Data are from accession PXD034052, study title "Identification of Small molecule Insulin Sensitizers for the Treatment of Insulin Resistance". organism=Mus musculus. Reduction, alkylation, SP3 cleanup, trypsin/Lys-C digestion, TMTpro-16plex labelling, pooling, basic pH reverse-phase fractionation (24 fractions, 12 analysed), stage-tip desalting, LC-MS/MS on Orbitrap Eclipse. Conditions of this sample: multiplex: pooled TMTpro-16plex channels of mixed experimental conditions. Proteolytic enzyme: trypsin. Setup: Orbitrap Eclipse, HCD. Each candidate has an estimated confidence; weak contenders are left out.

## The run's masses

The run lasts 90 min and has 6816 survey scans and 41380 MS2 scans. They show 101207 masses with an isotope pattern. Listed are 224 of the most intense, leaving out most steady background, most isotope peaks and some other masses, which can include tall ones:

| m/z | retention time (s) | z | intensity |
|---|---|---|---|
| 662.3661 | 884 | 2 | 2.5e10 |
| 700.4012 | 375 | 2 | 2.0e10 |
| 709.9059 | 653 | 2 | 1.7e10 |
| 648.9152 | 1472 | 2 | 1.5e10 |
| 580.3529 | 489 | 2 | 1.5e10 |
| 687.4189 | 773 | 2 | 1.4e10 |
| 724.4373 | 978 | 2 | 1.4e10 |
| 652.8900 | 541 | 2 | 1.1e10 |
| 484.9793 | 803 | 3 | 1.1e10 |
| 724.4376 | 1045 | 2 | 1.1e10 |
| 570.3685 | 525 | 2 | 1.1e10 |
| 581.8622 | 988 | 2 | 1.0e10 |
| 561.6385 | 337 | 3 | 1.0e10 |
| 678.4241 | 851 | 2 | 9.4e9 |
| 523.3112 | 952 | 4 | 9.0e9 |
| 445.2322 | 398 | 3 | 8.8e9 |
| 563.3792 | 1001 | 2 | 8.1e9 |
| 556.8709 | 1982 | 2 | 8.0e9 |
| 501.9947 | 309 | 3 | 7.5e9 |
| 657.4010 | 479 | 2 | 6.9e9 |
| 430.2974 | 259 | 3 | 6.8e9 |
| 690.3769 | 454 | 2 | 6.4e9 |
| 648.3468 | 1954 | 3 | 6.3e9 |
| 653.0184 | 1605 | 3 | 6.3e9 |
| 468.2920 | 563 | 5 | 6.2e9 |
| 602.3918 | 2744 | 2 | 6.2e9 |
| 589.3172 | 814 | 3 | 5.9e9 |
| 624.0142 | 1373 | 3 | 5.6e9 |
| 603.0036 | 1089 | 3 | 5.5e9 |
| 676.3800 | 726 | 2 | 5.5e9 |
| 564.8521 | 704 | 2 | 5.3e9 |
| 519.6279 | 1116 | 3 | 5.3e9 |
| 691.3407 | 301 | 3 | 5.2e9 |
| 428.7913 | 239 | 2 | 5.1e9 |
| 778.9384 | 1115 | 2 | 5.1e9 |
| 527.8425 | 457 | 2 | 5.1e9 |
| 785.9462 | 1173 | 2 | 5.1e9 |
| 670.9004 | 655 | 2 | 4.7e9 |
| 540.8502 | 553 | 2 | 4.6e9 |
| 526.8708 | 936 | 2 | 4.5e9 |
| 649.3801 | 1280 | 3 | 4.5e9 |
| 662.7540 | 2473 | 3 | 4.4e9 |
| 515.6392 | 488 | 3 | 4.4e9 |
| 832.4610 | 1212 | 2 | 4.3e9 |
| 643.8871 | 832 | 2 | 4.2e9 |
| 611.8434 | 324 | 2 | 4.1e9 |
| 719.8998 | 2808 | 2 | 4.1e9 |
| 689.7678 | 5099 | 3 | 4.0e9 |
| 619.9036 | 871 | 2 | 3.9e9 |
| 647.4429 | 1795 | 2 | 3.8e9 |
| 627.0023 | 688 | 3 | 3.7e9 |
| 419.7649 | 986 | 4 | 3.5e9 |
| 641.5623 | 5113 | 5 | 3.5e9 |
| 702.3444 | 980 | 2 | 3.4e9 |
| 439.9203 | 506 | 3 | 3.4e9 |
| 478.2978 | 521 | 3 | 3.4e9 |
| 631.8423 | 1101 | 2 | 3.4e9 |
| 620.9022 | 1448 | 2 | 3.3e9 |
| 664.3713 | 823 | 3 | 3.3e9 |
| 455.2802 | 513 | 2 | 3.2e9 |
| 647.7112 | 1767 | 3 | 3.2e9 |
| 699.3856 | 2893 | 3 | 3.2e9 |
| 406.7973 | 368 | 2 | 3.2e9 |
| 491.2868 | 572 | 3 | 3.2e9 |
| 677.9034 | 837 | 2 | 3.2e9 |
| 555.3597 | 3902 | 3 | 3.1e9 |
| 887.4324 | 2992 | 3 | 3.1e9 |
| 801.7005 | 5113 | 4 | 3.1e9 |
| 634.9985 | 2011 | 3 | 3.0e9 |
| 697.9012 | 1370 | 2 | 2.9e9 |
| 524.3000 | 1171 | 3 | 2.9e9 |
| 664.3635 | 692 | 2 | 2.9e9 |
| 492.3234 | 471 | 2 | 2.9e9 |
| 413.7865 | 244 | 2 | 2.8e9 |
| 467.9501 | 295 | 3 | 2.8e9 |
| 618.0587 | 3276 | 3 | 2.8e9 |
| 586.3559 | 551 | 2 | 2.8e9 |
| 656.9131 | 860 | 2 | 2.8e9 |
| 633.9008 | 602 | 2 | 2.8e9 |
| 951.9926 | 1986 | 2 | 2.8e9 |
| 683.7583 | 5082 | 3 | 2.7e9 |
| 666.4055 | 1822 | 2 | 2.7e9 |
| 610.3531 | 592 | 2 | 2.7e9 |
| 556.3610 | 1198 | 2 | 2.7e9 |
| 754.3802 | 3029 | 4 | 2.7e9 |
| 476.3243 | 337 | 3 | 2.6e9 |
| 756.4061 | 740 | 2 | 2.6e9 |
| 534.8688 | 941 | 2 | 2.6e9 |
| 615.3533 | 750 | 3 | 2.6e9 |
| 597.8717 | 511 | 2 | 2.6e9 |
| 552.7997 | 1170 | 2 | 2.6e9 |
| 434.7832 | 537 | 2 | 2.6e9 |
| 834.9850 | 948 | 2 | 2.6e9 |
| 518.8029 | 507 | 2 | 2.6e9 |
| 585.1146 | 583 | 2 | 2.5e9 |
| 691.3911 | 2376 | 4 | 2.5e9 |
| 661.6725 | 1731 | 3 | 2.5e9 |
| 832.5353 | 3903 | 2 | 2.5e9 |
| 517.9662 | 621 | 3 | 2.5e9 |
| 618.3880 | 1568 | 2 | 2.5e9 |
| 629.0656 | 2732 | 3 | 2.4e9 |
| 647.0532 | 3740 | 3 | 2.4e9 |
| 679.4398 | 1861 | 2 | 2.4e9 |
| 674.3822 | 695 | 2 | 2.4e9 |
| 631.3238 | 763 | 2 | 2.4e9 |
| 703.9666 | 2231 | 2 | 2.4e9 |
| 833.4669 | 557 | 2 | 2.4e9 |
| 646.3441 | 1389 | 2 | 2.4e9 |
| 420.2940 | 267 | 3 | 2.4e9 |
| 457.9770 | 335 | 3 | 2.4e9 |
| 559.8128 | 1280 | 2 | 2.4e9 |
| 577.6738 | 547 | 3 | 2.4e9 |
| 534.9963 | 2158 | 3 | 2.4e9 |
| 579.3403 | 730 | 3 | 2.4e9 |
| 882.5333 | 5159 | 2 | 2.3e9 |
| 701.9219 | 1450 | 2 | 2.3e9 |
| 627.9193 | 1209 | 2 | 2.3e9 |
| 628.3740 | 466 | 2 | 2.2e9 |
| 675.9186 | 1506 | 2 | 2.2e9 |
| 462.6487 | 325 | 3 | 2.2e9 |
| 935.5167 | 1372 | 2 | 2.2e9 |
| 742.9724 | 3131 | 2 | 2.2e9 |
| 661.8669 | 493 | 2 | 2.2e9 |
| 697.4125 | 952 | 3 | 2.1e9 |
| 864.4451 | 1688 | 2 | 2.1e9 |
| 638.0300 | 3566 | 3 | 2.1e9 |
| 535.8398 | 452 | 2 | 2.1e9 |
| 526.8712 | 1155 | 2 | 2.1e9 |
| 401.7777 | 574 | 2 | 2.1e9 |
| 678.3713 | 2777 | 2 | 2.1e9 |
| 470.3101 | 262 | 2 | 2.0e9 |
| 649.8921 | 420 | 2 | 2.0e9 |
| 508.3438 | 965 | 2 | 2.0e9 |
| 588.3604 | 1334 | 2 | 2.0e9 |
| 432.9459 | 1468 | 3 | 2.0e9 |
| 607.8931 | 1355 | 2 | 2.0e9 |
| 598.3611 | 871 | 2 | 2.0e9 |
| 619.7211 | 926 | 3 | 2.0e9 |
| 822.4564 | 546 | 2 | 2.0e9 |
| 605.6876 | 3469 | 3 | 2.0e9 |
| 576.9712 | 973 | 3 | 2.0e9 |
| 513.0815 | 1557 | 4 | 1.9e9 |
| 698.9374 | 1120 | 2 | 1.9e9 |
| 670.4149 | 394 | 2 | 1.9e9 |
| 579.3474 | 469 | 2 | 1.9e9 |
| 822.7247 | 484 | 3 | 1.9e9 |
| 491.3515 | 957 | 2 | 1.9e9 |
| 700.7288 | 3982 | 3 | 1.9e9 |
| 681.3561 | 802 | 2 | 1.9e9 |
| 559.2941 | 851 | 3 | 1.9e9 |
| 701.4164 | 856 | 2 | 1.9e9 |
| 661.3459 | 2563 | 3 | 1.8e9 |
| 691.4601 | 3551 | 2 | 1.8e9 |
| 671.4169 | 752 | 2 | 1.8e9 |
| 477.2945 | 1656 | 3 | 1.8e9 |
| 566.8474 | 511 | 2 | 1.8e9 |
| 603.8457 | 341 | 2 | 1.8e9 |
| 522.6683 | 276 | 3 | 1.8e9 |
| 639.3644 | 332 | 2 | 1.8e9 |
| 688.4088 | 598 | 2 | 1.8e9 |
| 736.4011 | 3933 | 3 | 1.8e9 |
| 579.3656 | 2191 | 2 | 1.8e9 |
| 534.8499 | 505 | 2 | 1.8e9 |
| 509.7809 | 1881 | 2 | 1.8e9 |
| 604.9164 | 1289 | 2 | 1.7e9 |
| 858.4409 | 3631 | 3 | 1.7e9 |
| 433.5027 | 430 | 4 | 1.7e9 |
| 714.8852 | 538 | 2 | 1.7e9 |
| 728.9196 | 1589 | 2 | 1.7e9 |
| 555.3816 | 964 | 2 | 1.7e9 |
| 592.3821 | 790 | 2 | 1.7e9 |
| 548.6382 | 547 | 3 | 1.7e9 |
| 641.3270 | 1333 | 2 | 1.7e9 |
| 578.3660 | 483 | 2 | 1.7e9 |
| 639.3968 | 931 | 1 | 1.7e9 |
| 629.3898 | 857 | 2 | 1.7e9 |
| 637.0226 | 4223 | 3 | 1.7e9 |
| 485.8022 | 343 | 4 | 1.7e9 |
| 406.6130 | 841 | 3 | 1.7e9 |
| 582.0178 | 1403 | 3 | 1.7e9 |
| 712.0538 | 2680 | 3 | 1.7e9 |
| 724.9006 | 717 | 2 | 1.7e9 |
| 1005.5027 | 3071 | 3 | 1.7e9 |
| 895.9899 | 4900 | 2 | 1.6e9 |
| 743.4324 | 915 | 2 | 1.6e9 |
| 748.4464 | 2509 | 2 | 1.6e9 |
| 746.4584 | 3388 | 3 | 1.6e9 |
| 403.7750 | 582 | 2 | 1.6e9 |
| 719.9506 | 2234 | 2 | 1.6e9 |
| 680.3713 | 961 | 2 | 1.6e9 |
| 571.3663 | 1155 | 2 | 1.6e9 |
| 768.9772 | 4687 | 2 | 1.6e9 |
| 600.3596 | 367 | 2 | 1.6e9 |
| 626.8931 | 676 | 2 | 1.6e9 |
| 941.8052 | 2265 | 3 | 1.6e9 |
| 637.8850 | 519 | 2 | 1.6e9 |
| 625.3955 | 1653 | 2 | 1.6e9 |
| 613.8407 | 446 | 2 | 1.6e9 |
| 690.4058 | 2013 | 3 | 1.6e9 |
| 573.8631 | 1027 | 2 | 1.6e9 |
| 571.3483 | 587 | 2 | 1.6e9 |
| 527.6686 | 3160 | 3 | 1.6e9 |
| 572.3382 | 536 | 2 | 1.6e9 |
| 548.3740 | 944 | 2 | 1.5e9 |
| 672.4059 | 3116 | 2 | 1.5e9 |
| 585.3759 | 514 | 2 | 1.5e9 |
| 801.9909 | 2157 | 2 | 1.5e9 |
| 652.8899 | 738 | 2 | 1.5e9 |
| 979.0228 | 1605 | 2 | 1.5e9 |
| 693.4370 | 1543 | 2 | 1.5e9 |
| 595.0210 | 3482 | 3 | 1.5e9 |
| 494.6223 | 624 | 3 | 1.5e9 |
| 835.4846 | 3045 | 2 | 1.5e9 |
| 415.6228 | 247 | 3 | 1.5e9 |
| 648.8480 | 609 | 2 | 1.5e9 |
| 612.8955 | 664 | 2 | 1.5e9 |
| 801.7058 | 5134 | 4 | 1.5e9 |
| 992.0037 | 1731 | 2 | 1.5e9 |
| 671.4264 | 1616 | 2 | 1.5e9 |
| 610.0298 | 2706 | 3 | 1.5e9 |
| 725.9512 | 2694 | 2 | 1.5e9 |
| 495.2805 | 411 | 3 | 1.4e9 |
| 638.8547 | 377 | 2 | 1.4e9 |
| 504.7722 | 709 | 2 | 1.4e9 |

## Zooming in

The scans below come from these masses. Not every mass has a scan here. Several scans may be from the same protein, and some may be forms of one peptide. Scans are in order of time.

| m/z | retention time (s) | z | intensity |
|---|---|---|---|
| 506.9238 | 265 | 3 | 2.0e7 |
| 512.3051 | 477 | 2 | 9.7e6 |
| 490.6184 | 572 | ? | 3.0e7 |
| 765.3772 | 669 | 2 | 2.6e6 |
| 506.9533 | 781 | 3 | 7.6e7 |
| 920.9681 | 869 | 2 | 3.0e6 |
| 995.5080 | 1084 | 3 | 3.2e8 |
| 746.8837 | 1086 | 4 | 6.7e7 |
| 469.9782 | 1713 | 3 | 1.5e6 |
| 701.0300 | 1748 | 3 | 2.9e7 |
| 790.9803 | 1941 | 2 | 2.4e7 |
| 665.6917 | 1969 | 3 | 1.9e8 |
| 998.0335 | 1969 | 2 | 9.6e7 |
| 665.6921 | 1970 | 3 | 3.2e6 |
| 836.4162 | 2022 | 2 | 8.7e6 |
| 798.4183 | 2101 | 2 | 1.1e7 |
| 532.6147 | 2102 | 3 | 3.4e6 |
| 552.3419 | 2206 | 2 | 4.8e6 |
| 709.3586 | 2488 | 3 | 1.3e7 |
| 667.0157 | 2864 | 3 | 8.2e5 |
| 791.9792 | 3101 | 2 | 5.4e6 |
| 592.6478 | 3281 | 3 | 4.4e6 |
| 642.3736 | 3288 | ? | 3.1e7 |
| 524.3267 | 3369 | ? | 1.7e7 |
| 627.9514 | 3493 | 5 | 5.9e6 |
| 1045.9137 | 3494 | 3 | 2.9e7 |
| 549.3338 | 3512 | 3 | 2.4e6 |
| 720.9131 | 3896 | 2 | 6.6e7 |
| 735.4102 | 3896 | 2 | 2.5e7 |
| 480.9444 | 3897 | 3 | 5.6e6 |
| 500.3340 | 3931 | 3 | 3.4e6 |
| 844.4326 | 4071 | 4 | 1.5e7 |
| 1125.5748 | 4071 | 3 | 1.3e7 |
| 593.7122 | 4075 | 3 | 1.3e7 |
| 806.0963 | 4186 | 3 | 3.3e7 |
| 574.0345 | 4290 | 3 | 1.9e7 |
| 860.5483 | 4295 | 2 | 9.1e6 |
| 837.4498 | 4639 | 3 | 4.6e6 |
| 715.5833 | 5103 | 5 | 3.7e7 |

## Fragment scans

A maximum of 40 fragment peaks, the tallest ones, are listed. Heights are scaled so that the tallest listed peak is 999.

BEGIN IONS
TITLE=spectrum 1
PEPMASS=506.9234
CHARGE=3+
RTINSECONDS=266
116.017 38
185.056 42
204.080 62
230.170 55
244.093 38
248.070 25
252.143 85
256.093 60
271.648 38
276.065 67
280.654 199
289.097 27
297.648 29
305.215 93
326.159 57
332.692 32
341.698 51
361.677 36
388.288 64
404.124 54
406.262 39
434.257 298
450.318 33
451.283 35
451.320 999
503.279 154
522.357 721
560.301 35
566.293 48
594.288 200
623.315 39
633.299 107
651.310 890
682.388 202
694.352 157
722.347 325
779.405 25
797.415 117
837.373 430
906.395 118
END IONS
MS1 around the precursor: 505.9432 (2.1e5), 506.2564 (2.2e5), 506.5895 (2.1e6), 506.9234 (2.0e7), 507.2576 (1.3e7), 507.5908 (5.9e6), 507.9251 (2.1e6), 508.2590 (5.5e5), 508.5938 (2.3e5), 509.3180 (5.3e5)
Peak assignments:
451.320: y1
522.357: y2
682.388: y3
341.698: y3^2
797.415: y4
434.257: b1
594.288: b2
651.310: b3
722.347: b4
837.373: b5
779.405: y4-H2O
633.299: b3-H2O
406.262: a1
566.293: a2
623.315: a3
694.352: a4
244.093: internal GAD
248.070: internal DC[Carbamidomethyl]-CO
276.065: internal DC[Carbamidomethyl]
289.097: internal C[Carbamidomethyl]GA
404.124: internal C[Carbamidomethyl]GAD
305.215: intact tag
Matches:
1) [TMTpro]-EC[Carbamidomethyl]GADC[Carbamidomethyl]AK[TMTpro]	near certain
From: N-acetylneuraminate-9-phosphate synthase (Nans, Q99J77)

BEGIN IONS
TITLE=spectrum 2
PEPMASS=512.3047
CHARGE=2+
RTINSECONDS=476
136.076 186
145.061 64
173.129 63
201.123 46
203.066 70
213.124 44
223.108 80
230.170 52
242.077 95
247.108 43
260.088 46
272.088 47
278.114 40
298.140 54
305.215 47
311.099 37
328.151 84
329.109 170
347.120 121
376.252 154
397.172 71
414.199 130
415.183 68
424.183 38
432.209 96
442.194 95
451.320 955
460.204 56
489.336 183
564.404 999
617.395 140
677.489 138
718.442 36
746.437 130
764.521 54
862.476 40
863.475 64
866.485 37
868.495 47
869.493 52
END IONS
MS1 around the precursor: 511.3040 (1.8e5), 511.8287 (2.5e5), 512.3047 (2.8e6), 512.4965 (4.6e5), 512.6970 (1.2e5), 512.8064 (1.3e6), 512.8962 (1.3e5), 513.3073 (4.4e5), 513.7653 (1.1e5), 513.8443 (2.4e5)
Peak assignments:
451.320: y1
564.404: y2
677.489: y3
764.521: y4
145.061: b2
260.088: b3
347.120: b4
460.204: b5
242.077: b3-H2O
329.109: b4-H2O
442.194: b5-H2O
432.209: a5
173.129: internal SL-CO
201.123: internal SL
203.066: internal SD
305.215: intact tag
Matches:
1) GSDSLIK[TMTpro]	very likely
From: Prohibitin-2 (Phb2, O35129)

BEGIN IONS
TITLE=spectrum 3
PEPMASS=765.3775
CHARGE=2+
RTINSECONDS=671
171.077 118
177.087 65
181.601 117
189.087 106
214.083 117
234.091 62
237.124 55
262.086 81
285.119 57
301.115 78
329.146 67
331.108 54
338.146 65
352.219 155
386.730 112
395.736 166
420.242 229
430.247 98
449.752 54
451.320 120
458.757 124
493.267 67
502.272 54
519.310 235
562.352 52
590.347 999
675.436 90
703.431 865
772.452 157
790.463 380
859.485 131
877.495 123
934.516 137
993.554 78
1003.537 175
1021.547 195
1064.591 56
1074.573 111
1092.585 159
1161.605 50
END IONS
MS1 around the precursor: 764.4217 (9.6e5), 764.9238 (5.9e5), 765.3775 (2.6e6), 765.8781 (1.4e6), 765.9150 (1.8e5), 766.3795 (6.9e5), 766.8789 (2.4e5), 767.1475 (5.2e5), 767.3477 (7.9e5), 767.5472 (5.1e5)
Peak assignments:
177.087: y2
420.242: b1
519.310: b2
590.347: b3
703.431: b4
790.463: b5
877.495: b6
934.516: b7
1021.547: b8
1092.585: b9
772.452: b5-H2O
859.485: b6-H2O
1003.537: b8-H2O
1074.573: b9-H2O
562.352: a3
675.436: a4
993.554: a8
1064.591: a9
171.077: internal TS-H2O
189.087: internal TS
234.091: internal C[Carbamidomethyl]T-CO
262.086: internal C[Carbamidomethyl]T
Matches:
1) [TMTpro]-DVALSSGSAC[Carbamidomethyl]TSA	near certain
From: Cysteine desulfurase (Nfs1, Q9Z1J3)

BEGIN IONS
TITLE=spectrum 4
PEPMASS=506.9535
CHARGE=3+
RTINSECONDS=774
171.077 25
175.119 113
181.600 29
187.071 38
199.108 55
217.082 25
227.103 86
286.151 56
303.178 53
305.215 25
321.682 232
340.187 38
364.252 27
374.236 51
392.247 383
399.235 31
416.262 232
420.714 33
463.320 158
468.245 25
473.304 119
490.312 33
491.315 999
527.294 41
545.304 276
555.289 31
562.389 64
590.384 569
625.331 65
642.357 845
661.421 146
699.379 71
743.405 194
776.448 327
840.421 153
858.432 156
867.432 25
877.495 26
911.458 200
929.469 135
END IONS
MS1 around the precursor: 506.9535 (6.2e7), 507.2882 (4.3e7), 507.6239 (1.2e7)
Peak assignments:
175.119: y1
303.178: y2
416.262: y3
545.304: y4
642.357: y5
321.682: y5^2
743.405: y6
858.432: y7
929.469: y8
392.247: b1
491.315: b2
590.384: b3
661.421: b4
776.448: b5
877.495: b6
286.151: y2-NH3
399.235: y3-NH3
527.294: y4-H2O
625.331: y5-NH3
840.421: y7-H2O
420.714: y7-H2O^2
911.458: y8-H2O
473.304: b2-H2O
364.252: a1
463.320: a2
562.389: a3
187.071: internal AD
199.108: internal TP
217.082: internal DT
227.103: internal PE
340.187: internal PEL
468.245: internal PELQ
305.215: intact tag
Matches:
1) [TMTpro]-SVVADTPELQR	near certain
From: LIM and SH3 domain protein 1 (Lasp1, Q61792)

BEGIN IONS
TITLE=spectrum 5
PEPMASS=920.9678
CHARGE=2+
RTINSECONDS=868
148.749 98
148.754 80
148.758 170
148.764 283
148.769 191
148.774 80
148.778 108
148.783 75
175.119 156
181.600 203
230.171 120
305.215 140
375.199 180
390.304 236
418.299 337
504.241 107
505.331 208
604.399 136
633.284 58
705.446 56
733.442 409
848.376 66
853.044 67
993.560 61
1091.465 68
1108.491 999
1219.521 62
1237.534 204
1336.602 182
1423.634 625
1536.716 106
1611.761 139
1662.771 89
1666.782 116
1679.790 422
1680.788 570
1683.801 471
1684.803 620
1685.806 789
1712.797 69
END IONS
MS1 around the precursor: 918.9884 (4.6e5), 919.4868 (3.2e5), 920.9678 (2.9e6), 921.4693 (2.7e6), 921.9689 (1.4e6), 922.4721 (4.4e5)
Peak assignments:
175.119: y1
375.199: y3
504.241: y4
633.284: y5
848.376: y7
1108.491: y9
1237.534: y10
1336.602: y11
1423.634: y12
418.299: b1
505.331: b2
604.399: b3
733.442: b4
993.560: b6
1091.465: y9-NH3
1219.521: y10-H2O
390.304: a1
705.446: a4
305.215: intact tag
Matches:
1) [TMTpro]-LSVEPYSQEEAER	near certain
From: Zinc finger protein 593 (Znf593, Q9DB42)

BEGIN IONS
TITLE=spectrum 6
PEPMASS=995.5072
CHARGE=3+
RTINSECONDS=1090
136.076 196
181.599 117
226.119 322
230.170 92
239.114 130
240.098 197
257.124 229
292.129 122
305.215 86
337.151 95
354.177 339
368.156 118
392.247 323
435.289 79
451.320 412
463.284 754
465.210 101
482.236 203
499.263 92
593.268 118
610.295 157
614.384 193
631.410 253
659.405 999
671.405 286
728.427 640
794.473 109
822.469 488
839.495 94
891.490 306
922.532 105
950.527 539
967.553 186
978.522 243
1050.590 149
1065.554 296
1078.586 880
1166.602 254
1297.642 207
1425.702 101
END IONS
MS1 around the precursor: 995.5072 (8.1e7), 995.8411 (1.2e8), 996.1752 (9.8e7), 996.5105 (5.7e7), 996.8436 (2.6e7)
Peak assignments:
451.320: y1
614.384: y2
671.405: y3
728.427: y4
891.490: y5
978.522: y6
1065.554: y7
1166.602: y8
1297.642: y9
1425.702: y10
392.247: b1
463.284: b2
659.405: b4
822.469: b5
950.527: b6
1078.586: b7
435.289: a2
631.410: a4
794.473: a5
922.532: a6
1050.590: a7
226.119: internal QP
257.124: internal QQ
292.129: internal YQ
354.177: internal QQP
482.236: internal QQPQ
610.295: internal PQQQQ
136.076: Imm-Y
305.215: intact tag
Matches:
1) [TMTpro]-SAPVYQQPQQQQMTSSYGGYK[TMTpro]	near certain
From: LIM and SH3 domain protein 1 (Lasp1, Q61792)

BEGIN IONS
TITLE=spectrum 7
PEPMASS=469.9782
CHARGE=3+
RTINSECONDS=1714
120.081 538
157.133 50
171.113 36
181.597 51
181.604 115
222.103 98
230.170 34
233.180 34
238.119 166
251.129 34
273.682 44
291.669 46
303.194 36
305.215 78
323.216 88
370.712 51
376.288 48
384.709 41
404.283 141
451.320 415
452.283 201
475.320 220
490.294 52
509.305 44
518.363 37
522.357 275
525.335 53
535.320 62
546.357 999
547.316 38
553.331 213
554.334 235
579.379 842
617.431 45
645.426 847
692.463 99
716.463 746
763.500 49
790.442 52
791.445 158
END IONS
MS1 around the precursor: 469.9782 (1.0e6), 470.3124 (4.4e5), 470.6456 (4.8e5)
Peak assignments:
451.320: y1
522.357: y2
579.379: y3
692.463: y4
763.500: y5
404.283: b1
475.320: b2
546.357: b3
645.426: b4
716.463: b5
376.288: a1
518.363: a3
617.431: a4
171.113: internal AV
305.215: intact tag
Matches:
1) [TMTpro]-VAAVALGAK[TMTpro]	near certain
From: N-acetylneuraminate-9-phosphate synthase (Nans, Q99J77)

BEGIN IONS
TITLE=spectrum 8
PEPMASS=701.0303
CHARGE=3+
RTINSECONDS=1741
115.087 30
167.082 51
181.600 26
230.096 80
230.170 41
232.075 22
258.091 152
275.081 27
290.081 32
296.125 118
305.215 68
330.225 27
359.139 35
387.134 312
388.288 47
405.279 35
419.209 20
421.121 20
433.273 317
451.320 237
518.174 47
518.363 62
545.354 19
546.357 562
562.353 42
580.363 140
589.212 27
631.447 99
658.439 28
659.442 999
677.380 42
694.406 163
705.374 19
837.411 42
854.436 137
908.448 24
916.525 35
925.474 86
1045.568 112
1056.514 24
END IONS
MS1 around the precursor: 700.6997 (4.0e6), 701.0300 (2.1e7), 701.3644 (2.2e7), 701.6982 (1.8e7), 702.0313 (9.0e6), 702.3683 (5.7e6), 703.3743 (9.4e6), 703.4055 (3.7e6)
Peak assignments:
451.320: y1
580.363: y2
694.406: y3
854.436: y4
925.474: y5
1056.514: y6
433.273: b1
546.357: b2
659.442: b3
916.525: b5
1045.568: b6
562.353: y2-H2O
677.380: y3-NH3
837.411: y4-NH3
419.209: y4-NH3^2
908.448: y5-NH3
405.279: a1
518.363: a2
631.447: a3
230.096: internal PC[Carbamidomethyl]-CO
232.075: internal AC[Carbamidomethyl]
258.091: internal PC[Carbamidomethyl]
275.081: internal C[Carbamidomethyl]N
290.081: internal C[Carbamidomethyl]E
387.134: internal PC[Carbamidomethyl]E
421.121: internal C[Carbamidomethyl]EM
518.174: internal PC[Carbamidomethyl]EM
589.212: internal PC[Carbamidomethyl]EMA
305.215: intact tag
Matches:
1) [TMTpro]-QLLPC[Carbamidomethyl]EMAC[Carbamidomethyl]NEK[TMTpro]	near certain
From: N-acetylneuraminate-9-phosphate synthase (Nans, Q99J77)

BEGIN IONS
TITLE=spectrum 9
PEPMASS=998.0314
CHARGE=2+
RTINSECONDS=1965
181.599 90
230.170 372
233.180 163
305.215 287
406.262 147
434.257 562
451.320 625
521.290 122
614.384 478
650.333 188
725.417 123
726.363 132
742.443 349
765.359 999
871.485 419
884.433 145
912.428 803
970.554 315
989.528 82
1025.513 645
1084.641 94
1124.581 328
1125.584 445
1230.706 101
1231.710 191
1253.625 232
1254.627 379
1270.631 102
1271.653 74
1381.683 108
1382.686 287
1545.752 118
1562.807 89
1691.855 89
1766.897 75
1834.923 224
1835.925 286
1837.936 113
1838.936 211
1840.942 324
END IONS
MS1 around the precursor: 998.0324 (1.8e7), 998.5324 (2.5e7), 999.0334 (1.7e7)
Peak assignments:
451.320: y1
614.384: y2
742.443: y3
871.485: y4
970.554: y5
1230.706: y7
434.257: b1
521.290: b2
650.333: b3
765.359: b4
912.428: b5
1025.513: b6
1124.581: b7
1253.625: b8
1381.683: b9
725.417: y3-NH3
406.262: a1
884.433: a5
989.528: p-NH3^2
305.215: intact tag
1125.584: b7 iso1
Matches:
1) [TMTpro]-ESEDFIVEQYK[TMTpro]	near certain
From: DNA replication licensing factor MCM6 (Mcm6, P97311)

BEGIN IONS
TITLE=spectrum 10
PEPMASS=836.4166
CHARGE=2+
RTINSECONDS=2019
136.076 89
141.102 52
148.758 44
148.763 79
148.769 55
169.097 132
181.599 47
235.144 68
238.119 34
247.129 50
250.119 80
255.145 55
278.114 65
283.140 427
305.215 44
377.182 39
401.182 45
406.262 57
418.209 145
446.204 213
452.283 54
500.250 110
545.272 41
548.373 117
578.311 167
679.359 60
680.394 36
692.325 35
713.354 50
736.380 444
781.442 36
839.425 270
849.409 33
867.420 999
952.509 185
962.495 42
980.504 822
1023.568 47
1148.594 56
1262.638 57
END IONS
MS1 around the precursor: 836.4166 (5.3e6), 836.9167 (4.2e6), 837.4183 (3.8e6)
Peak assignments:
247.129: y2
692.325: y6
406.262: b1
578.311: b3
679.359: b4
736.380: b5
867.420: b6
980.504: b7
1148.594: b9
1262.638: b10
849.409: b6-H2O
962.495: b7-H2O
839.425: a6
952.509: a7
141.102: internal PA-CO
169.097: internal PA
250.119: internal NY-CO
278.114: internal NY
283.140: internal PAN
377.182: internal NYV
446.204: internal PANY
545.272: internal PANYV
136.076: Imm-Y
305.215: intact tag
Matches:
1) [TMTpro]-TGDTGMLPANYVE	near certain
From: LIM and SH3 domain protein 1 (Lasp1, Q61792)

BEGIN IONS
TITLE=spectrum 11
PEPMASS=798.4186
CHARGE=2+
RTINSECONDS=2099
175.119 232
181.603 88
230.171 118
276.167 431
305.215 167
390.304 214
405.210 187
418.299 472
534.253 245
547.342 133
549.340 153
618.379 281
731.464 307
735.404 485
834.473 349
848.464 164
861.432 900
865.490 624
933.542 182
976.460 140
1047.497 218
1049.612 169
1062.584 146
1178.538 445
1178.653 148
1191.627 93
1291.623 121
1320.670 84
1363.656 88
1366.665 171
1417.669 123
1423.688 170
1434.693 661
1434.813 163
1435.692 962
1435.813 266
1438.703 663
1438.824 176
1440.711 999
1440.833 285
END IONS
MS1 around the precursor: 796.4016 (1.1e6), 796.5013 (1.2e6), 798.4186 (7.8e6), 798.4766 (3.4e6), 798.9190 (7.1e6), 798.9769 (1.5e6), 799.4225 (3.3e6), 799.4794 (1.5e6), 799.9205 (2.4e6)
Peak assignments:
175.119: y1
276.167: y2
405.210: y3
534.253: y4
861.432: y7
976.460: y8
1047.497: y9
1178.538: y10
418.299: b1
549.340: b2
735.404: b4
834.473: b5
933.542: b6
1062.584: b7
1191.627: b8
1320.670: b9
390.304: a1
305.215: intact tag
Matches:
1) [TMTpro]-LMADVVEEETR	near certain
From: mRNA-decapping enzyme 1A (Dcp1a, Q91YD3)

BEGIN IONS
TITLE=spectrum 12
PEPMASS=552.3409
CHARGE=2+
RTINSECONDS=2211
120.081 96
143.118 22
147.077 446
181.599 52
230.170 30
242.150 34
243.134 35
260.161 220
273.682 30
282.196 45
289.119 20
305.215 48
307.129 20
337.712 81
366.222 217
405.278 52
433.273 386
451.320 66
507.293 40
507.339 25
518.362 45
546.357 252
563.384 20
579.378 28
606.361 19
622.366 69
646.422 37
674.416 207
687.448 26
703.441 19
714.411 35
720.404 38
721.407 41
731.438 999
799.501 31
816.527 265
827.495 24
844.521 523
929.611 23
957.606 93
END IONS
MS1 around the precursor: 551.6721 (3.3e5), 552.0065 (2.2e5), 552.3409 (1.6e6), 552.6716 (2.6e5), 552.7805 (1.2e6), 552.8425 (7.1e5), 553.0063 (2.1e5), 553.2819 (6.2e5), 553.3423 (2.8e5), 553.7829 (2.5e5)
Peak assignments:
147.077: y1
260.161: y2
433.273: b1
546.357: b2
674.416: b3
731.438: b4
844.521: b5
957.606: b6
242.150: y2-H2O
243.134: y2-NH3
714.411: b4-NH3
827.495: b5-NH3
405.278: a1
518.362: a2
646.422: a3
703.441: a4
816.527: a5
929.611: a6
305.215: intact tag
Matches:
1) [TMTpro]-QLQGLLQ	near certain
From: Multiple inositol polyphosphate phosphatase 1 (Minpp1, Q9Z2L6)

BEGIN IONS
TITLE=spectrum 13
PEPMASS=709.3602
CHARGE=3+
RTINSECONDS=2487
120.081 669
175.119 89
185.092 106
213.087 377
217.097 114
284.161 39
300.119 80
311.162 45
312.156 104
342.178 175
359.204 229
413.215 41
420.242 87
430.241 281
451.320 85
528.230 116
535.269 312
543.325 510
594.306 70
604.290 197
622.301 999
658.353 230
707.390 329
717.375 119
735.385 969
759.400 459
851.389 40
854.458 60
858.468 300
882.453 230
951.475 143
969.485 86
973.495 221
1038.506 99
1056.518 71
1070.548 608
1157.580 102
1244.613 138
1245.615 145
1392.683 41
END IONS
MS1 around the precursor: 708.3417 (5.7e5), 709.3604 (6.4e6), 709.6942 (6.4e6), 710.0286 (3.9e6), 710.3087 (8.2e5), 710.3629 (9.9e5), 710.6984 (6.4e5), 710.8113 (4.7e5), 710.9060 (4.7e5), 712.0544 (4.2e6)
Peak assignments:
175.119: y1
359.204: y3
430.241: y4
543.325: y5
658.353: y6
759.400: y7
858.468: y8
973.495: y9
1070.548: y10
1157.580: y11
1244.613: y12
420.242: b1
535.269: b2
622.301: b3
735.385: b4
882.453: b5
969.485: b6
1056.518: b7
342.178: y3-NH3
413.215: y4-NH3
604.290: b3-H2O
717.375: b4-H2O
951.475: b6-H2O
1038.506: b7-H2O
594.306: a3
707.390: a4
854.458: a5
185.092: internal SP
213.087: internal PD
300.119: internal SPD
312.156: internal PDV
528.230: internal PDVTD
120.081: Imm-F
1245.615: y12 iso1
Matches:
1) [TMTpro]-DDSIFSSPDVTDIAPSR	near certain
From: DNA repair protein XRCC4 (Xrcc4, Q924T3)

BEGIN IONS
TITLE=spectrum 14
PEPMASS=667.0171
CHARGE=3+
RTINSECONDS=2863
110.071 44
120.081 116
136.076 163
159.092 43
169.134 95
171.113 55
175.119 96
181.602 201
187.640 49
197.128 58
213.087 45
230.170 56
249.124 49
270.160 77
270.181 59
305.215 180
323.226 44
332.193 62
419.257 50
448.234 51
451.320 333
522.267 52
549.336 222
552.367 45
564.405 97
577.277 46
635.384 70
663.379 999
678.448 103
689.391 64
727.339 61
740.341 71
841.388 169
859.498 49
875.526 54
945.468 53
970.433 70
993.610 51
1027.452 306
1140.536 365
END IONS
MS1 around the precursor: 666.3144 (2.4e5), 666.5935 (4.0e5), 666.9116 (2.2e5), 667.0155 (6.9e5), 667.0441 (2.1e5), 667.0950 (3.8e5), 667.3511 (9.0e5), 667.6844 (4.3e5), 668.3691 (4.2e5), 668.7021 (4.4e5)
Peak assignments:
175.119: y1
448.234: y3
577.277: y4
740.341: y5
841.388: y6
970.433: y7
1027.452: y8
1140.536: y9
549.336: b2
663.379: b3
859.498: b5
635.384: a3
169.134: internal PV-CO
171.113: internal LG
197.128: internal PV
270.181: internal VLG
120.081: Imm-F
136.076: Imm-Y
305.215: intact tag
Matches:
1) [TMTpro]-PFNPVLGETYEC[Carbamidomethyl]IR	near certain
From: Oxysterol-binding protein-related protein 3 (Osbpl3, Q9DBS9) (or a close relative)

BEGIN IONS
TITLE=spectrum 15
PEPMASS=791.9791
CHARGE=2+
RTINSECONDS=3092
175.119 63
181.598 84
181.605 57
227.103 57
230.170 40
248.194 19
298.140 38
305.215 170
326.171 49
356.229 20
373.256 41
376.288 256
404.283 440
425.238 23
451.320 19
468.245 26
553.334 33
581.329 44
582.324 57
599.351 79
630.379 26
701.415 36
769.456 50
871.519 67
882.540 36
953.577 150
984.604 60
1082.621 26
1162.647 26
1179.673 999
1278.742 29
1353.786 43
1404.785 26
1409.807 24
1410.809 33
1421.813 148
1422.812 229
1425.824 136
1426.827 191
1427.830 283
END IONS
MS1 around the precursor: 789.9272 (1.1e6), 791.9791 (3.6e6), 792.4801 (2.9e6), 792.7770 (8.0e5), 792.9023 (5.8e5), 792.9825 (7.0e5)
Peak assignments:
175.119: y1
373.256: y3
599.351: y5
769.456: y7
882.540: y8
953.577: y9
1082.621: y10
1179.673: y11
404.283: b1
630.379: b3
701.415: b4
871.519: b6
984.604: b7
356.229: y3-NH3
582.324: y5-NH3
1162.647: y11-NH3
376.288: a1
227.103: internal PE
298.140: internal PEA
326.171: internal PEV
425.238: internal PEVV
468.245: internal PEALG
581.329: internal PEALGL
305.215: intact tag
Matches:
1) [TMTpro]-VPEALGLPEVVR	near certain
From: Inositol 1,4,5-trisphosphate receptor-interacting protein (Itprip, Q3TNL8)

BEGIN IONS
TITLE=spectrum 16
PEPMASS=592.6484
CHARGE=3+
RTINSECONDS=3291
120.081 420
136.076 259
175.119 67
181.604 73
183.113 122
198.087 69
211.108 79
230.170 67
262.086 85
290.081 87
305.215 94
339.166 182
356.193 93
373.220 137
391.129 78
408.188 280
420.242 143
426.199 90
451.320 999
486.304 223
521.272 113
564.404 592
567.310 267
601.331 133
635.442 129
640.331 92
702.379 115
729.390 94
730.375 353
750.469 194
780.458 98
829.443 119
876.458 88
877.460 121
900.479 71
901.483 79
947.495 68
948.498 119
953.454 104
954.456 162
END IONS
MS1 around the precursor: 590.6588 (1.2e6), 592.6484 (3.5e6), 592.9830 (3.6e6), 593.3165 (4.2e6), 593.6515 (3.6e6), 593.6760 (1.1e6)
Peak assignments:
175.119: y1
373.220: y3
486.304: y4
601.331: y5
729.390: y6
876.458: y7
947.495: y8
420.242: b1
567.310: b2
730.375: b3
829.443: b4
900.479: b5
356.193: y3-NH3
702.379: a3
120.081: Imm-F
136.076: Imm-Y
305.215: intact tag
901.483: b5 iso1
Matches:
1) [TMTpro]-DFYVAFQDLPTR	near certain
From: DNA replication licensing factor MCM6 (Mcm6, P97311)

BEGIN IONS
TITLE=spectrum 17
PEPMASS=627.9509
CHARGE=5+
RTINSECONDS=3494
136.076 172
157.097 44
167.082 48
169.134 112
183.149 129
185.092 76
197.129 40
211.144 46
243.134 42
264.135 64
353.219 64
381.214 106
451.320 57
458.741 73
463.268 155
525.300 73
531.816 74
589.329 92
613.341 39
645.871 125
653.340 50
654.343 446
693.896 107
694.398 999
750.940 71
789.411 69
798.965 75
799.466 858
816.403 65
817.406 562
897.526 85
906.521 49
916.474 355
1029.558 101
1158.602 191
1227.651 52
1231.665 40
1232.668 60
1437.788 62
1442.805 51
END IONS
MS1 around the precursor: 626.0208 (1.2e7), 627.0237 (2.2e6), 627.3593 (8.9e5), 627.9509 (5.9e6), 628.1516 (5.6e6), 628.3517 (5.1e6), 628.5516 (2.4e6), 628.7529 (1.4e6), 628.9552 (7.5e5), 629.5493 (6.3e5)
Peak assignments:
451.320: y1
906.521: y5
531.816: y6^2
589.329: y7^2
645.871: y8^2
694.398: y9^2
463.268: y9^3
750.940: y10^2
799.466: y11^2
897.526: y13^2
525.300: b2
654.343: b3
817.406: b4
916.474: b5
1029.558: b6
1158.602: b7
789.411: a4
157.097: internal PS-CO
167.082: internal PS-H2O
169.134: internal PV-CO
183.149: internal PL-CO
185.092: internal PS
197.129: internal PV
211.144: internal PL
243.134: internal LE
381.214: internal PSPV
136.076: Imm-Y
Matches:
1) [TMTpro]-GYEYVLEPSPVPLPLDRPQETK[TMTpro]	near certain
From: RCC1-like G exchanging factor-like protein (Rcc1l, Q9CYF5)

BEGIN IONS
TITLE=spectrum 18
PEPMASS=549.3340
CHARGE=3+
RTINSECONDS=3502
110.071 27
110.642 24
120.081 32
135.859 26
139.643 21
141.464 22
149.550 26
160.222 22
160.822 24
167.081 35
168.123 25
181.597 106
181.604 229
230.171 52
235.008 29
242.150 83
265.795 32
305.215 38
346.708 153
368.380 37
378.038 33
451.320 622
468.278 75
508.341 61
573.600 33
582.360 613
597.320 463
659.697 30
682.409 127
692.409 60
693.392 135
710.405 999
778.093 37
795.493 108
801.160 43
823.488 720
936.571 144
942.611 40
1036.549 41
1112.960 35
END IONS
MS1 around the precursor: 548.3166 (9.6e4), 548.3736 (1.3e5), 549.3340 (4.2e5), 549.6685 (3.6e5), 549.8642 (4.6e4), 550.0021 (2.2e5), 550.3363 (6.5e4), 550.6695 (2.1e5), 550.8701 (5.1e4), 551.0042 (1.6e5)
Peak assignments:
451.320: y1
582.360: y2
468.278: b1
597.320: b2
710.405: b3
823.488: b4
936.571: b5
692.409: y3-H2O
693.392: y3-NH3
682.409: a3
795.493: a4
242.150: internal LQ
305.215: intact tag
Matches:
1) [TMTpro]-YELLLQMK[TMTpro]	near certain
From: Vacuolar protein sorting-associated protein 37A (Vps37a, Q8CHS8)

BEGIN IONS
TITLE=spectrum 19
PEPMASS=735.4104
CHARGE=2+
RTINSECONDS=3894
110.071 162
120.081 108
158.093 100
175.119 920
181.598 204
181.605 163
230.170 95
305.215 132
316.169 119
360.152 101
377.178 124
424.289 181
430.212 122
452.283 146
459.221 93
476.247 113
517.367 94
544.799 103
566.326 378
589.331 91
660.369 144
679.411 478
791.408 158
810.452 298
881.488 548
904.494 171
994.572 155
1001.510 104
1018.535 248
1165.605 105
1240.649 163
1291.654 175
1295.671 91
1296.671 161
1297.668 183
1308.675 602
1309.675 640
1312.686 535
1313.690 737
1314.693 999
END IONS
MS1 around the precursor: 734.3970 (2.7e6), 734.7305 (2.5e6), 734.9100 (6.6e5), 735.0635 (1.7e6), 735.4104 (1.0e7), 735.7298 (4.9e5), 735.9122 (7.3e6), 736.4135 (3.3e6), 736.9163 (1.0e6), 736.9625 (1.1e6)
Peak assignments:
175.119: y1
377.178: y3
476.247: y4
589.331: y5
660.369: y6
791.408: y7
904.494: y8
1018.535: y9
452.283: b1
566.326: b2
679.411: b3
810.452: b4
881.488: b5
994.572: b6
158.093: y1-NH3
360.152: y3-NH3
459.221: y4-NH3
1001.510: y9-NH3
424.289: a1
316.169: internal LMA
430.212: internal NLMA
120.081: Imm-F
305.215: intact tag
Matches:
1) [TMTpro]-FNLMAIVSDR	near certain
From: Ubiquitin carboxyl-terminal hydrolase isozyme L5 (Uchl5, Q9WUP7)

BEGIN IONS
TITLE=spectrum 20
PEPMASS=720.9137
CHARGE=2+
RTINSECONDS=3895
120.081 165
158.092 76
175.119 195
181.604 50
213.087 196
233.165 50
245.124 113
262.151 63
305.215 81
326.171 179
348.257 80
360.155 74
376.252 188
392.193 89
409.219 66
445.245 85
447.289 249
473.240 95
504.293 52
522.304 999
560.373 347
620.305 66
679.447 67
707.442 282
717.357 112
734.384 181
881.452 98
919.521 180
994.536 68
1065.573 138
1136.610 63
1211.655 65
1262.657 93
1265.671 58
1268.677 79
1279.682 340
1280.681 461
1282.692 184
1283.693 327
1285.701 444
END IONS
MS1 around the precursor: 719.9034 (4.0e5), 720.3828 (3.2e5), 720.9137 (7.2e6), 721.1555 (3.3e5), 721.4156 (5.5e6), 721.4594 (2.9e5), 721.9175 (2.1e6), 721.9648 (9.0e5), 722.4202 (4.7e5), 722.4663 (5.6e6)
Peak assignments:
175.119: y1
262.151: y2
409.219: y3
522.304: y4
734.384: y6
881.452: y7
994.536: y8
1065.573: y9
376.252: b1
447.289: b2
560.373: b3
707.442: b4
919.521: b6
158.092: y1-NH3
245.124: y2-NH3
392.193: y3-NH3
504.293: y4-H2O
620.305: y5-NH3
717.357: y6-NH3
348.257: a1
679.447: a4
213.087: internal PD
326.171: internal PDL
360.155: internal FPD
473.240: internal LFPD
120.081: Imm-F
305.215: intact tag
Matches:
1) [TMTpro]-AALFPDLFSR	near certain
From: Multiple inositol polyphosphate phosphatase 1 (Minpp1, Q9Z2L6)

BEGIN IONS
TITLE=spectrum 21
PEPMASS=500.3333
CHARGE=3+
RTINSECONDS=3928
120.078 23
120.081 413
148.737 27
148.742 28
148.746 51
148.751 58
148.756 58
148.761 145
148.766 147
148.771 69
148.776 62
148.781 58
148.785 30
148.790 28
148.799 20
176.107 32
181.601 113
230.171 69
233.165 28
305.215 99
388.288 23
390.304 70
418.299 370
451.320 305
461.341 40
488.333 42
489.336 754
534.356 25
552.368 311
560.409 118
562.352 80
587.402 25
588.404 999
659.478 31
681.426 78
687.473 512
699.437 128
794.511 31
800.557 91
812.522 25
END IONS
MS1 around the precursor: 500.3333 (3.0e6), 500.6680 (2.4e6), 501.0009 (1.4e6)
Peak assignments:
451.320: y1
552.368: y2
699.437: y3
812.522: y4
418.299: b1
489.336: b2
588.404: b3
687.473: b4
800.557: b5
534.356: y2-H2O
681.426: y3-H2O
794.511: y4-H2O
390.304: a1
461.341: a2
560.409: a3
659.478: a4
120.081: Imm-F
305.215: intact tag
Matches:
1) [TMTpro]-LAVVLFTK[TMTpro]	near certain
From: Retinol dehydrogenase 13 (Rdh13, Q8CEE7)

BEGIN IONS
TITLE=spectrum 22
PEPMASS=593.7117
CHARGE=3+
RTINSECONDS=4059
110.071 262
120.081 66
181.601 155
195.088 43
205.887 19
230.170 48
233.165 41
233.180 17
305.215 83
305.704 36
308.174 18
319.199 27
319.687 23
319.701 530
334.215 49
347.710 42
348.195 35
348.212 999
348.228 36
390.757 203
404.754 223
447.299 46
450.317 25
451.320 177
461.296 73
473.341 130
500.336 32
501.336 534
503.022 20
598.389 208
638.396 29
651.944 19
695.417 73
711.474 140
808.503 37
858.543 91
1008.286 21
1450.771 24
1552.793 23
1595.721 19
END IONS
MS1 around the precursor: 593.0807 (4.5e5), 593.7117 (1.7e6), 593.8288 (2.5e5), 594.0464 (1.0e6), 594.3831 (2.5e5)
Peak assignments:
451.320: y1
598.389: y2
711.474: y3
858.543: y4
501.336: b2
638.396: b3
319.701: b3^2
695.417: b4
348.212: b4^2
808.503: b5
404.754: b5^2
461.296: b6^2
473.341: a2
195.088: internal HG
308.174: internal HGL
110.071: Imm-H
120.081: Imm-F
305.215: intact tag
Matches:
1) [TMTpro]-PVHGLIFLFK[TMTpro]	near certain
From: Ubiquitin carboxyl-terminal hydrolase isozyme L5 (Uchl5, Q9WUP7)

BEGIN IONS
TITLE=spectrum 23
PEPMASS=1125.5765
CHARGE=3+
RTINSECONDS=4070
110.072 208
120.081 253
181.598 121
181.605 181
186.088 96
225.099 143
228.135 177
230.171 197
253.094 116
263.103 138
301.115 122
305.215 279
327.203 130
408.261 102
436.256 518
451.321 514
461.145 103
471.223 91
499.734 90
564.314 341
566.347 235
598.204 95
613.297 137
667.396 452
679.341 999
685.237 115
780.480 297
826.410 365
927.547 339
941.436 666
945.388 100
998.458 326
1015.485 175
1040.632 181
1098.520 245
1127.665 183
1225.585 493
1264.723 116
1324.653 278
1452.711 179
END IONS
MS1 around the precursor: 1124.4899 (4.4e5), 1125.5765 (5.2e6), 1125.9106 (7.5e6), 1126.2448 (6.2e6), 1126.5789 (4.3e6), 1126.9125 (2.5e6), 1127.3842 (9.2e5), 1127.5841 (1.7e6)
Peak assignments:
451.321: y1
566.347: y2
667.396: y3
780.480: y4
927.547: y5
1040.632: y6
1127.665: y7
1264.723: y8
436.256: b1
564.314: b2
679.341: b3
826.410: b4
941.436: b5
998.458: b6
1225.585: b8
1324.653: b9
1452.711: b10
408.261: a1
186.088: internal GQ
225.099: internal HS
228.135: internal QV
253.094: internal DH
263.103: internal DF
301.115: internal DGQ
327.203: internal QVV
461.145: internal C[Carbamidomethyl]GQD
110.072: Imm-H
120.081: Imm-F
305.215: intact tag
Matches:
1) [TMTpro]-MQDFDGQVVQVVC[Carbamidomethyl]GQDHSLFLTDK[TMTpro]	near certain
From: RCC1-like G exchanging factor-like protein (Rcc1l, Q9CYF5)

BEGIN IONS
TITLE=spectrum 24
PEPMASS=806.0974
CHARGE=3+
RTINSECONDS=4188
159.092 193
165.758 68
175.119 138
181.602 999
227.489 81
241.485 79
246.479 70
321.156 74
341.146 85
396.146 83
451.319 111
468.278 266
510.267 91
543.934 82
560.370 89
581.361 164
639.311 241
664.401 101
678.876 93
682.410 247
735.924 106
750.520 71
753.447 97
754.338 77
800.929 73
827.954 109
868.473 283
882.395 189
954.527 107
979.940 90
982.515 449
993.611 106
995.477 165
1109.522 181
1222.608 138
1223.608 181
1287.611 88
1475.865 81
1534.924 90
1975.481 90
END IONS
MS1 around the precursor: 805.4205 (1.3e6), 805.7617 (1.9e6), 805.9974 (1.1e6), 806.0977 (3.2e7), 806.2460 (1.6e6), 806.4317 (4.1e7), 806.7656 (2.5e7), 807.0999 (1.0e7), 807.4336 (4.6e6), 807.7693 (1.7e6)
Peak assignments:
175.119: y1
510.267: y4
639.311: y5
754.338: y6
882.395: y7
995.477: y8
1109.522: y9
1222.608: y10
468.278: b1
581.361: b2
682.410: b3
753.447: b4
868.473: b5
982.515: b6
664.401: b3-H2O
954.527: a6
1223.608: y10 iso1
Matches:
1) [TMTpro]-YLTADNLVLNLQDESFTR	near certain
From: Prohibitin-2 (Phb2, O35129)

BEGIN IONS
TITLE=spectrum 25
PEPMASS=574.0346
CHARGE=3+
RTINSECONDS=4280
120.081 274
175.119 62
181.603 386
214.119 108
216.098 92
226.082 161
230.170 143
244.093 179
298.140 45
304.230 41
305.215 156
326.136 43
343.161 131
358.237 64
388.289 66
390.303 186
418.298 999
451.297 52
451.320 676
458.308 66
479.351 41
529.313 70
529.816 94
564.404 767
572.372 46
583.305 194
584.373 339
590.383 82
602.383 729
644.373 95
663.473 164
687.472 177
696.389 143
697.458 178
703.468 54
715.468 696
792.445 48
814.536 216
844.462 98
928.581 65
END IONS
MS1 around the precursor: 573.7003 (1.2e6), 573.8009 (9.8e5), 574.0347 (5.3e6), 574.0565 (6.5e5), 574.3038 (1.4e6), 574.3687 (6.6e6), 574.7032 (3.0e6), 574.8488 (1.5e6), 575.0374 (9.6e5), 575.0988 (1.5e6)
Peak assignments:
451.320: y1
564.404: y2
663.473: y3
418.298: b1
602.383: b3
715.468: b4
814.536: b5
928.581: b6
584.373: b3-H2O
697.458: b4-H2O
390.303: a1
687.472: a4
214.119: internal VN
216.098: internal NE-CO
226.082: internal NE-H2O
244.093: internal NE
343.161: internal VNE
305.215: intact tag
Matches:
1) [TMTpro]-LPSIVNEVLK[TMTpro]	near certain
From: Prohibitin-2 (Phb2, O35129)

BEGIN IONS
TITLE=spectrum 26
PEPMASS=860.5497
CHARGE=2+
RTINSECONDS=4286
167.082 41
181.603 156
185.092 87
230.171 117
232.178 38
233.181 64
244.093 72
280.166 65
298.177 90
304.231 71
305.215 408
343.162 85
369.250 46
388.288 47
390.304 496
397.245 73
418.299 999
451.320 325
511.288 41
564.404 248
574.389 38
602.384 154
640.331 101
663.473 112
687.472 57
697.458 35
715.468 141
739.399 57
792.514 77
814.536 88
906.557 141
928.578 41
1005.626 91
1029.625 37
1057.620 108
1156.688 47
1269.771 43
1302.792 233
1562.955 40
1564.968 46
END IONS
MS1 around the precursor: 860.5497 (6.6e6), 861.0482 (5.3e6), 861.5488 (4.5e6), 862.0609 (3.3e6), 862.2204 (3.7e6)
The same neutral mass as scan 25, at another charge and at about the same time. Shared peaks include that scan's b1, b3, b4, b5, b6, y1, y2 and y3.
Peak assignments:
451.320: y1
564.404: y2
663.473: y3
792.514: y4
906.557: y5
1005.626: y6
1302.792: y9
418.299: b1
602.384: b3
715.468: b4
814.536: b5
928.578: b6
1057.620: b7
1156.688: b8
1269.771: b9
697.458: b4-H2O
390.304: a1
574.389: a3
687.472: a4
1029.625: a7
167.082: internal PS-H2O
185.092: internal PS
244.093: internal NE
280.166: internal PSI-H2O
298.177: internal PSI
343.162: internal VNE
397.245: internal PSIV
511.288: internal PSIVN
640.331: internal PSIVNE
305.215: intact tag
Matches:
1) [TMTpro]-LPSIVNEVLK[TMTpro]	near certain
From: Prohibitin-2 (Phb2, O35129)

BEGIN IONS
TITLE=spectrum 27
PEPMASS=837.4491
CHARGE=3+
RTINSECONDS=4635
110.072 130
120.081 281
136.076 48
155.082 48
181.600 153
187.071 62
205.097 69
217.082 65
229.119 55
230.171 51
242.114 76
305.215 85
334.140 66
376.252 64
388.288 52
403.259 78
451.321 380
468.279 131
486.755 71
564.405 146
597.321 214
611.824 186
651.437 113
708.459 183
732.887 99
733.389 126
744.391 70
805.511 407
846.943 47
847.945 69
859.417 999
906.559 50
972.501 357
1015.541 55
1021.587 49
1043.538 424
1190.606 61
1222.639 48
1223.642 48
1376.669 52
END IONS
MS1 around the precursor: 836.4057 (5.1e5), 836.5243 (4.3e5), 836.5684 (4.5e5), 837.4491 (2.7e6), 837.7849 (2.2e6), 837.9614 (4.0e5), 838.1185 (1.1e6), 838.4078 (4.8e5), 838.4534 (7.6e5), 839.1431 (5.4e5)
Peak assignments:
451.321: y1
564.405: y2
651.437: y3
708.459: y4
805.511: y5
403.259: y5^2
906.559: y6
1021.587: y7
468.279: b1
597.321: b2
744.391: b3
859.417: b4
972.501: b5
1043.538: b6
1190.606: b7
1376.669: b9
1015.541: a6
155.082: internal PG
187.071: internal GE
205.097: internal FG
217.082: internal DT
229.119: internal DL
242.114: internal PGS
334.140: internal FGE
120.081: Imm-F
136.076: Imm-Y
305.215: intact tag
Matches:
1) [TMTpro]-YEFDLAFGELDTPGSLK[TMTpro]	near certain
From: Inositol 1,4,5-trisphosphate receptor-interacting protein (Itprip, Q3TNL8)

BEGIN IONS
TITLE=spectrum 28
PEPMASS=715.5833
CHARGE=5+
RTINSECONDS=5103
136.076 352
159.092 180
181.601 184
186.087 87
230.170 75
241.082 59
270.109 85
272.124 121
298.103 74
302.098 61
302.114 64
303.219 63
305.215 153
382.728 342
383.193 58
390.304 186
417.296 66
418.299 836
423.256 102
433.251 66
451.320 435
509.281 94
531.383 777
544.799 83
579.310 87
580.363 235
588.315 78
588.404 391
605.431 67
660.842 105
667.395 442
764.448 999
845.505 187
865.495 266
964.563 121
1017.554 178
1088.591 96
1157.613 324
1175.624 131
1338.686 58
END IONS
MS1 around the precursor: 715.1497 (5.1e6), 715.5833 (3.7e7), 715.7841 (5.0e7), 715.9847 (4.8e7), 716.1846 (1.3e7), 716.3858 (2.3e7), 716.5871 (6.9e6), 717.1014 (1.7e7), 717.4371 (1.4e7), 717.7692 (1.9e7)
Peak assignments:
451.320: y1
580.363: y2
667.395: y3
764.448: y4
382.728: y4^2
865.495: y5
433.251: y5^2
964.563: y6
418.299: b1
531.383: b2
588.404: b3
845.505: b5
1017.554: b7
1088.591: b8
1175.624: b9
1338.686: b10
1157.613: b9-H2O
390.304: a1
186.087: internal GQ
272.124: internal DGV
302.098: internal EGD
302.114: internal WD
136.076: Imm-Y
159.092: Imm-W
305.215: intact tag
Matches:
1) [TMTpro]-ILGQEGDASYLASEISTWDGVIVTPSEK[TMTpro]	near certain
From: Interleukin enhancer-binding factor 2 (Ilf2, Q9CXY6)

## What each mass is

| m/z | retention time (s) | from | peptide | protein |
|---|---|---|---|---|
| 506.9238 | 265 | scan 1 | [TMTpro]-EC[Carbamidomethyl]GADC[Carbamidomethyl]AK[TMTpro] | Nans |
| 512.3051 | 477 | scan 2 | GSDSLIK[TMTpro] | Phb2 |
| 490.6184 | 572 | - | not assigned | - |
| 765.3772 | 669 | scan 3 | [TMTpro]-DVALSSGSAC[Carbamidomethyl]TSA | Nfs1 |
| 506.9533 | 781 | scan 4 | [TMTpro]-SVVADTPELQR | Lasp1 |
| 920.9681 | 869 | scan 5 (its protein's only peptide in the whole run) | [TMTpro]-LSVEPYSQEEAER | Znf593 (rests on one peptide) |
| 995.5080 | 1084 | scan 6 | [TMTpro]-SAPVYQQPQQQQMTSSYGGYK[TMTpro] | Lasp1 |
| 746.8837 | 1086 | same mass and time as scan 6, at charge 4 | [TMTpro]-SAPVYQQPQQQQMTSSYGGYK[TMTpro] | Lasp1 |
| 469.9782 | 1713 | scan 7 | [TMTpro]-VAAVALGAK[TMTpro] | Nans |
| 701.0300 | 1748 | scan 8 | [TMTpro]-QLLPC[Carbamidomethyl]EMAC[Carbamidomethyl]NEK[TMTpro] | Nans |
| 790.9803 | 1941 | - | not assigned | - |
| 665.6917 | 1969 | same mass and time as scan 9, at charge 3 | [TMTpro]-ESEDFIVEQYK[TMTpro] | Mcm6 |
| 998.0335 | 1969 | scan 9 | [TMTpro]-ESEDFIVEQYK[TMTpro] | Mcm6 |
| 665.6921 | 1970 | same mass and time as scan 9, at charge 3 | [TMTpro]-ESEDFIVEQYK[TMTpro] | Mcm6 |
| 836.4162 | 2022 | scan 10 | [TMTpro]-TGDTGMLPANYVE | Lasp1 |
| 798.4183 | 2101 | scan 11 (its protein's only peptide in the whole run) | [TMTpro]-LMADVVEEETR | Dcp1a (rests on one peptide) |
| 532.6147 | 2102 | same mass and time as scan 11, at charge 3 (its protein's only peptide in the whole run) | [TMTpro]-LMADVVEEETR | Dcp1a (rests on one peptide) |
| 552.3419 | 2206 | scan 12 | [TMTpro]-QLQGLLQ | Minpp1 |
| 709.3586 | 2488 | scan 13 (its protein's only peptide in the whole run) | [TMTpro]-DDSIFSSPDVTDIAPSR | Xrcc4 (rests on one peptide) |
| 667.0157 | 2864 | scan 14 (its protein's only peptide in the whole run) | [TMTpro]-PFNPVLGETYEC[Carbamidomethyl]IR | Osbpl3 (or a close relative) (rests on one peptide) |
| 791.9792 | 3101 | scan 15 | [TMTpro]-VPEALGLPEVVR | Itprip |
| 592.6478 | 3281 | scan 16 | [TMTpro]-DFYVAFQDLPTR | Mcm6 |
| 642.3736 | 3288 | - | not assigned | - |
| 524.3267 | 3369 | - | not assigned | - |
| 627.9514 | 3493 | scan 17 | [TMTpro]-GYEYVLEPSPVPLPLDRPQETK[TMTpro] | Rcc1l |
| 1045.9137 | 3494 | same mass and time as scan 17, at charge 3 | [TMTpro]-GYEYVLEPSPVPLPLDRPQETK[TMTpro] | Rcc1l |
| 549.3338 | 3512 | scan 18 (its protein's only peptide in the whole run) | [TMTpro]-YELLLQMK[TMTpro] | Vps37a (rests on one peptide) |
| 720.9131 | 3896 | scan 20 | [TMTpro]-AALFPDLFSR | Minpp1 |
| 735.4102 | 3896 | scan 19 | [TMTpro]-FNLMAIVSDR | Uchl5 |
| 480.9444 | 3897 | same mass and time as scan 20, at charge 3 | [TMTpro]-AALFPDLFSR | Minpp1 |
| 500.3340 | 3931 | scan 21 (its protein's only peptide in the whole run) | [TMTpro]-LAVVLFTK[TMTpro] | Rdh13 (rests on one peptide) |
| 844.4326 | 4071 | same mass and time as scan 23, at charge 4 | [TMTpro]-MQDFDGQVVQVVC[Carbamidomethyl]GQDHSLFLTDK[TMTpro] | Rcc1l |
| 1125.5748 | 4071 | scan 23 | [TMTpro]-MQDFDGQVVQVVC[Carbamidomethyl]GQDHSLFLTDK[TMTpro] | Rcc1l |
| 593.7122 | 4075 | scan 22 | [TMTpro]-PVHGLIFLFK[TMTpro] | Uchl5 |
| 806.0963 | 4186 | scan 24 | [TMTpro]-YLTADNLVLNLQDESFTR | Phb2 |
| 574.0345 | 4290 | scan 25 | [TMTpro]-LPSIVNEVLK[TMTpro] | Phb2 |
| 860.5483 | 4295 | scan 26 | [TMTpro]-LPSIVNEVLK[TMTpro] | Phb2 |
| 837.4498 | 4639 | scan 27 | [TMTpro]-YEFDLAFGELDTPGSLK[TMTpro] | Itprip |
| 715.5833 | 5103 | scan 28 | [TMTpro]-ILGQEGDASYLASEISTWDGVIVTPSEK[TMTpro] | Ilf2 |

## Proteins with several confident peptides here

- Scans 1, 7 and 8: 3 peptides of N-acetylneuraminate-9-phosphate synthase (Nans, Q99J77). These scans cover residues 45-52, 225-233 and 279-290 of its 359 residues.
- Scans 2, 24, 25 and 26: 3 peptides of Prohibitin-2 (Phb2, O35129). These scans cover residues 133-142 and 272-296 of its 299 residues.
- Scans 4, 6 and 10: 3 peptides of LIM and SH3 domain protein 1 (Lasp1, Q61792). These scans cover residues 99-109, 169-189 and 249-261 of its 263 residues.
- Scans 9 and 16: 2 peptides of DNA replication licensing factor MCM6 (Mcm6, P97311). These scans cover residues 109-120 and 589-599 of its 821 residues.
- Scans 12 and 20: 2 peptides of Multiple inositol polyphosphate phosphatase 1 (Minpp1, Q9Z2L6). These scans cover residues 104-110 and 156-165 of its 481 residues.
- Scans 15 and 27: 2 peptides of Inositol 1,4,5-trisphosphate receptor-interacting protein (Itprip, Q3TNL8). These scans cover residues 322-338 and 487-498 of its 555 residues.
- Scans 17 and 23: 2 peptides of RCC1-like G exchanging factor-like protein (Rcc1l, Q9CYF5). These scans cover residues 151-172 and 222-245 of its 461 residues.
- Scans 19 and 22: 2 peptides of Ubiquitin carboxyl-terminal hydrolase isozyme L5 (Uchl5, Q9WUP7). These scans cover residues 48-57 and 218-227 of its 329 residues.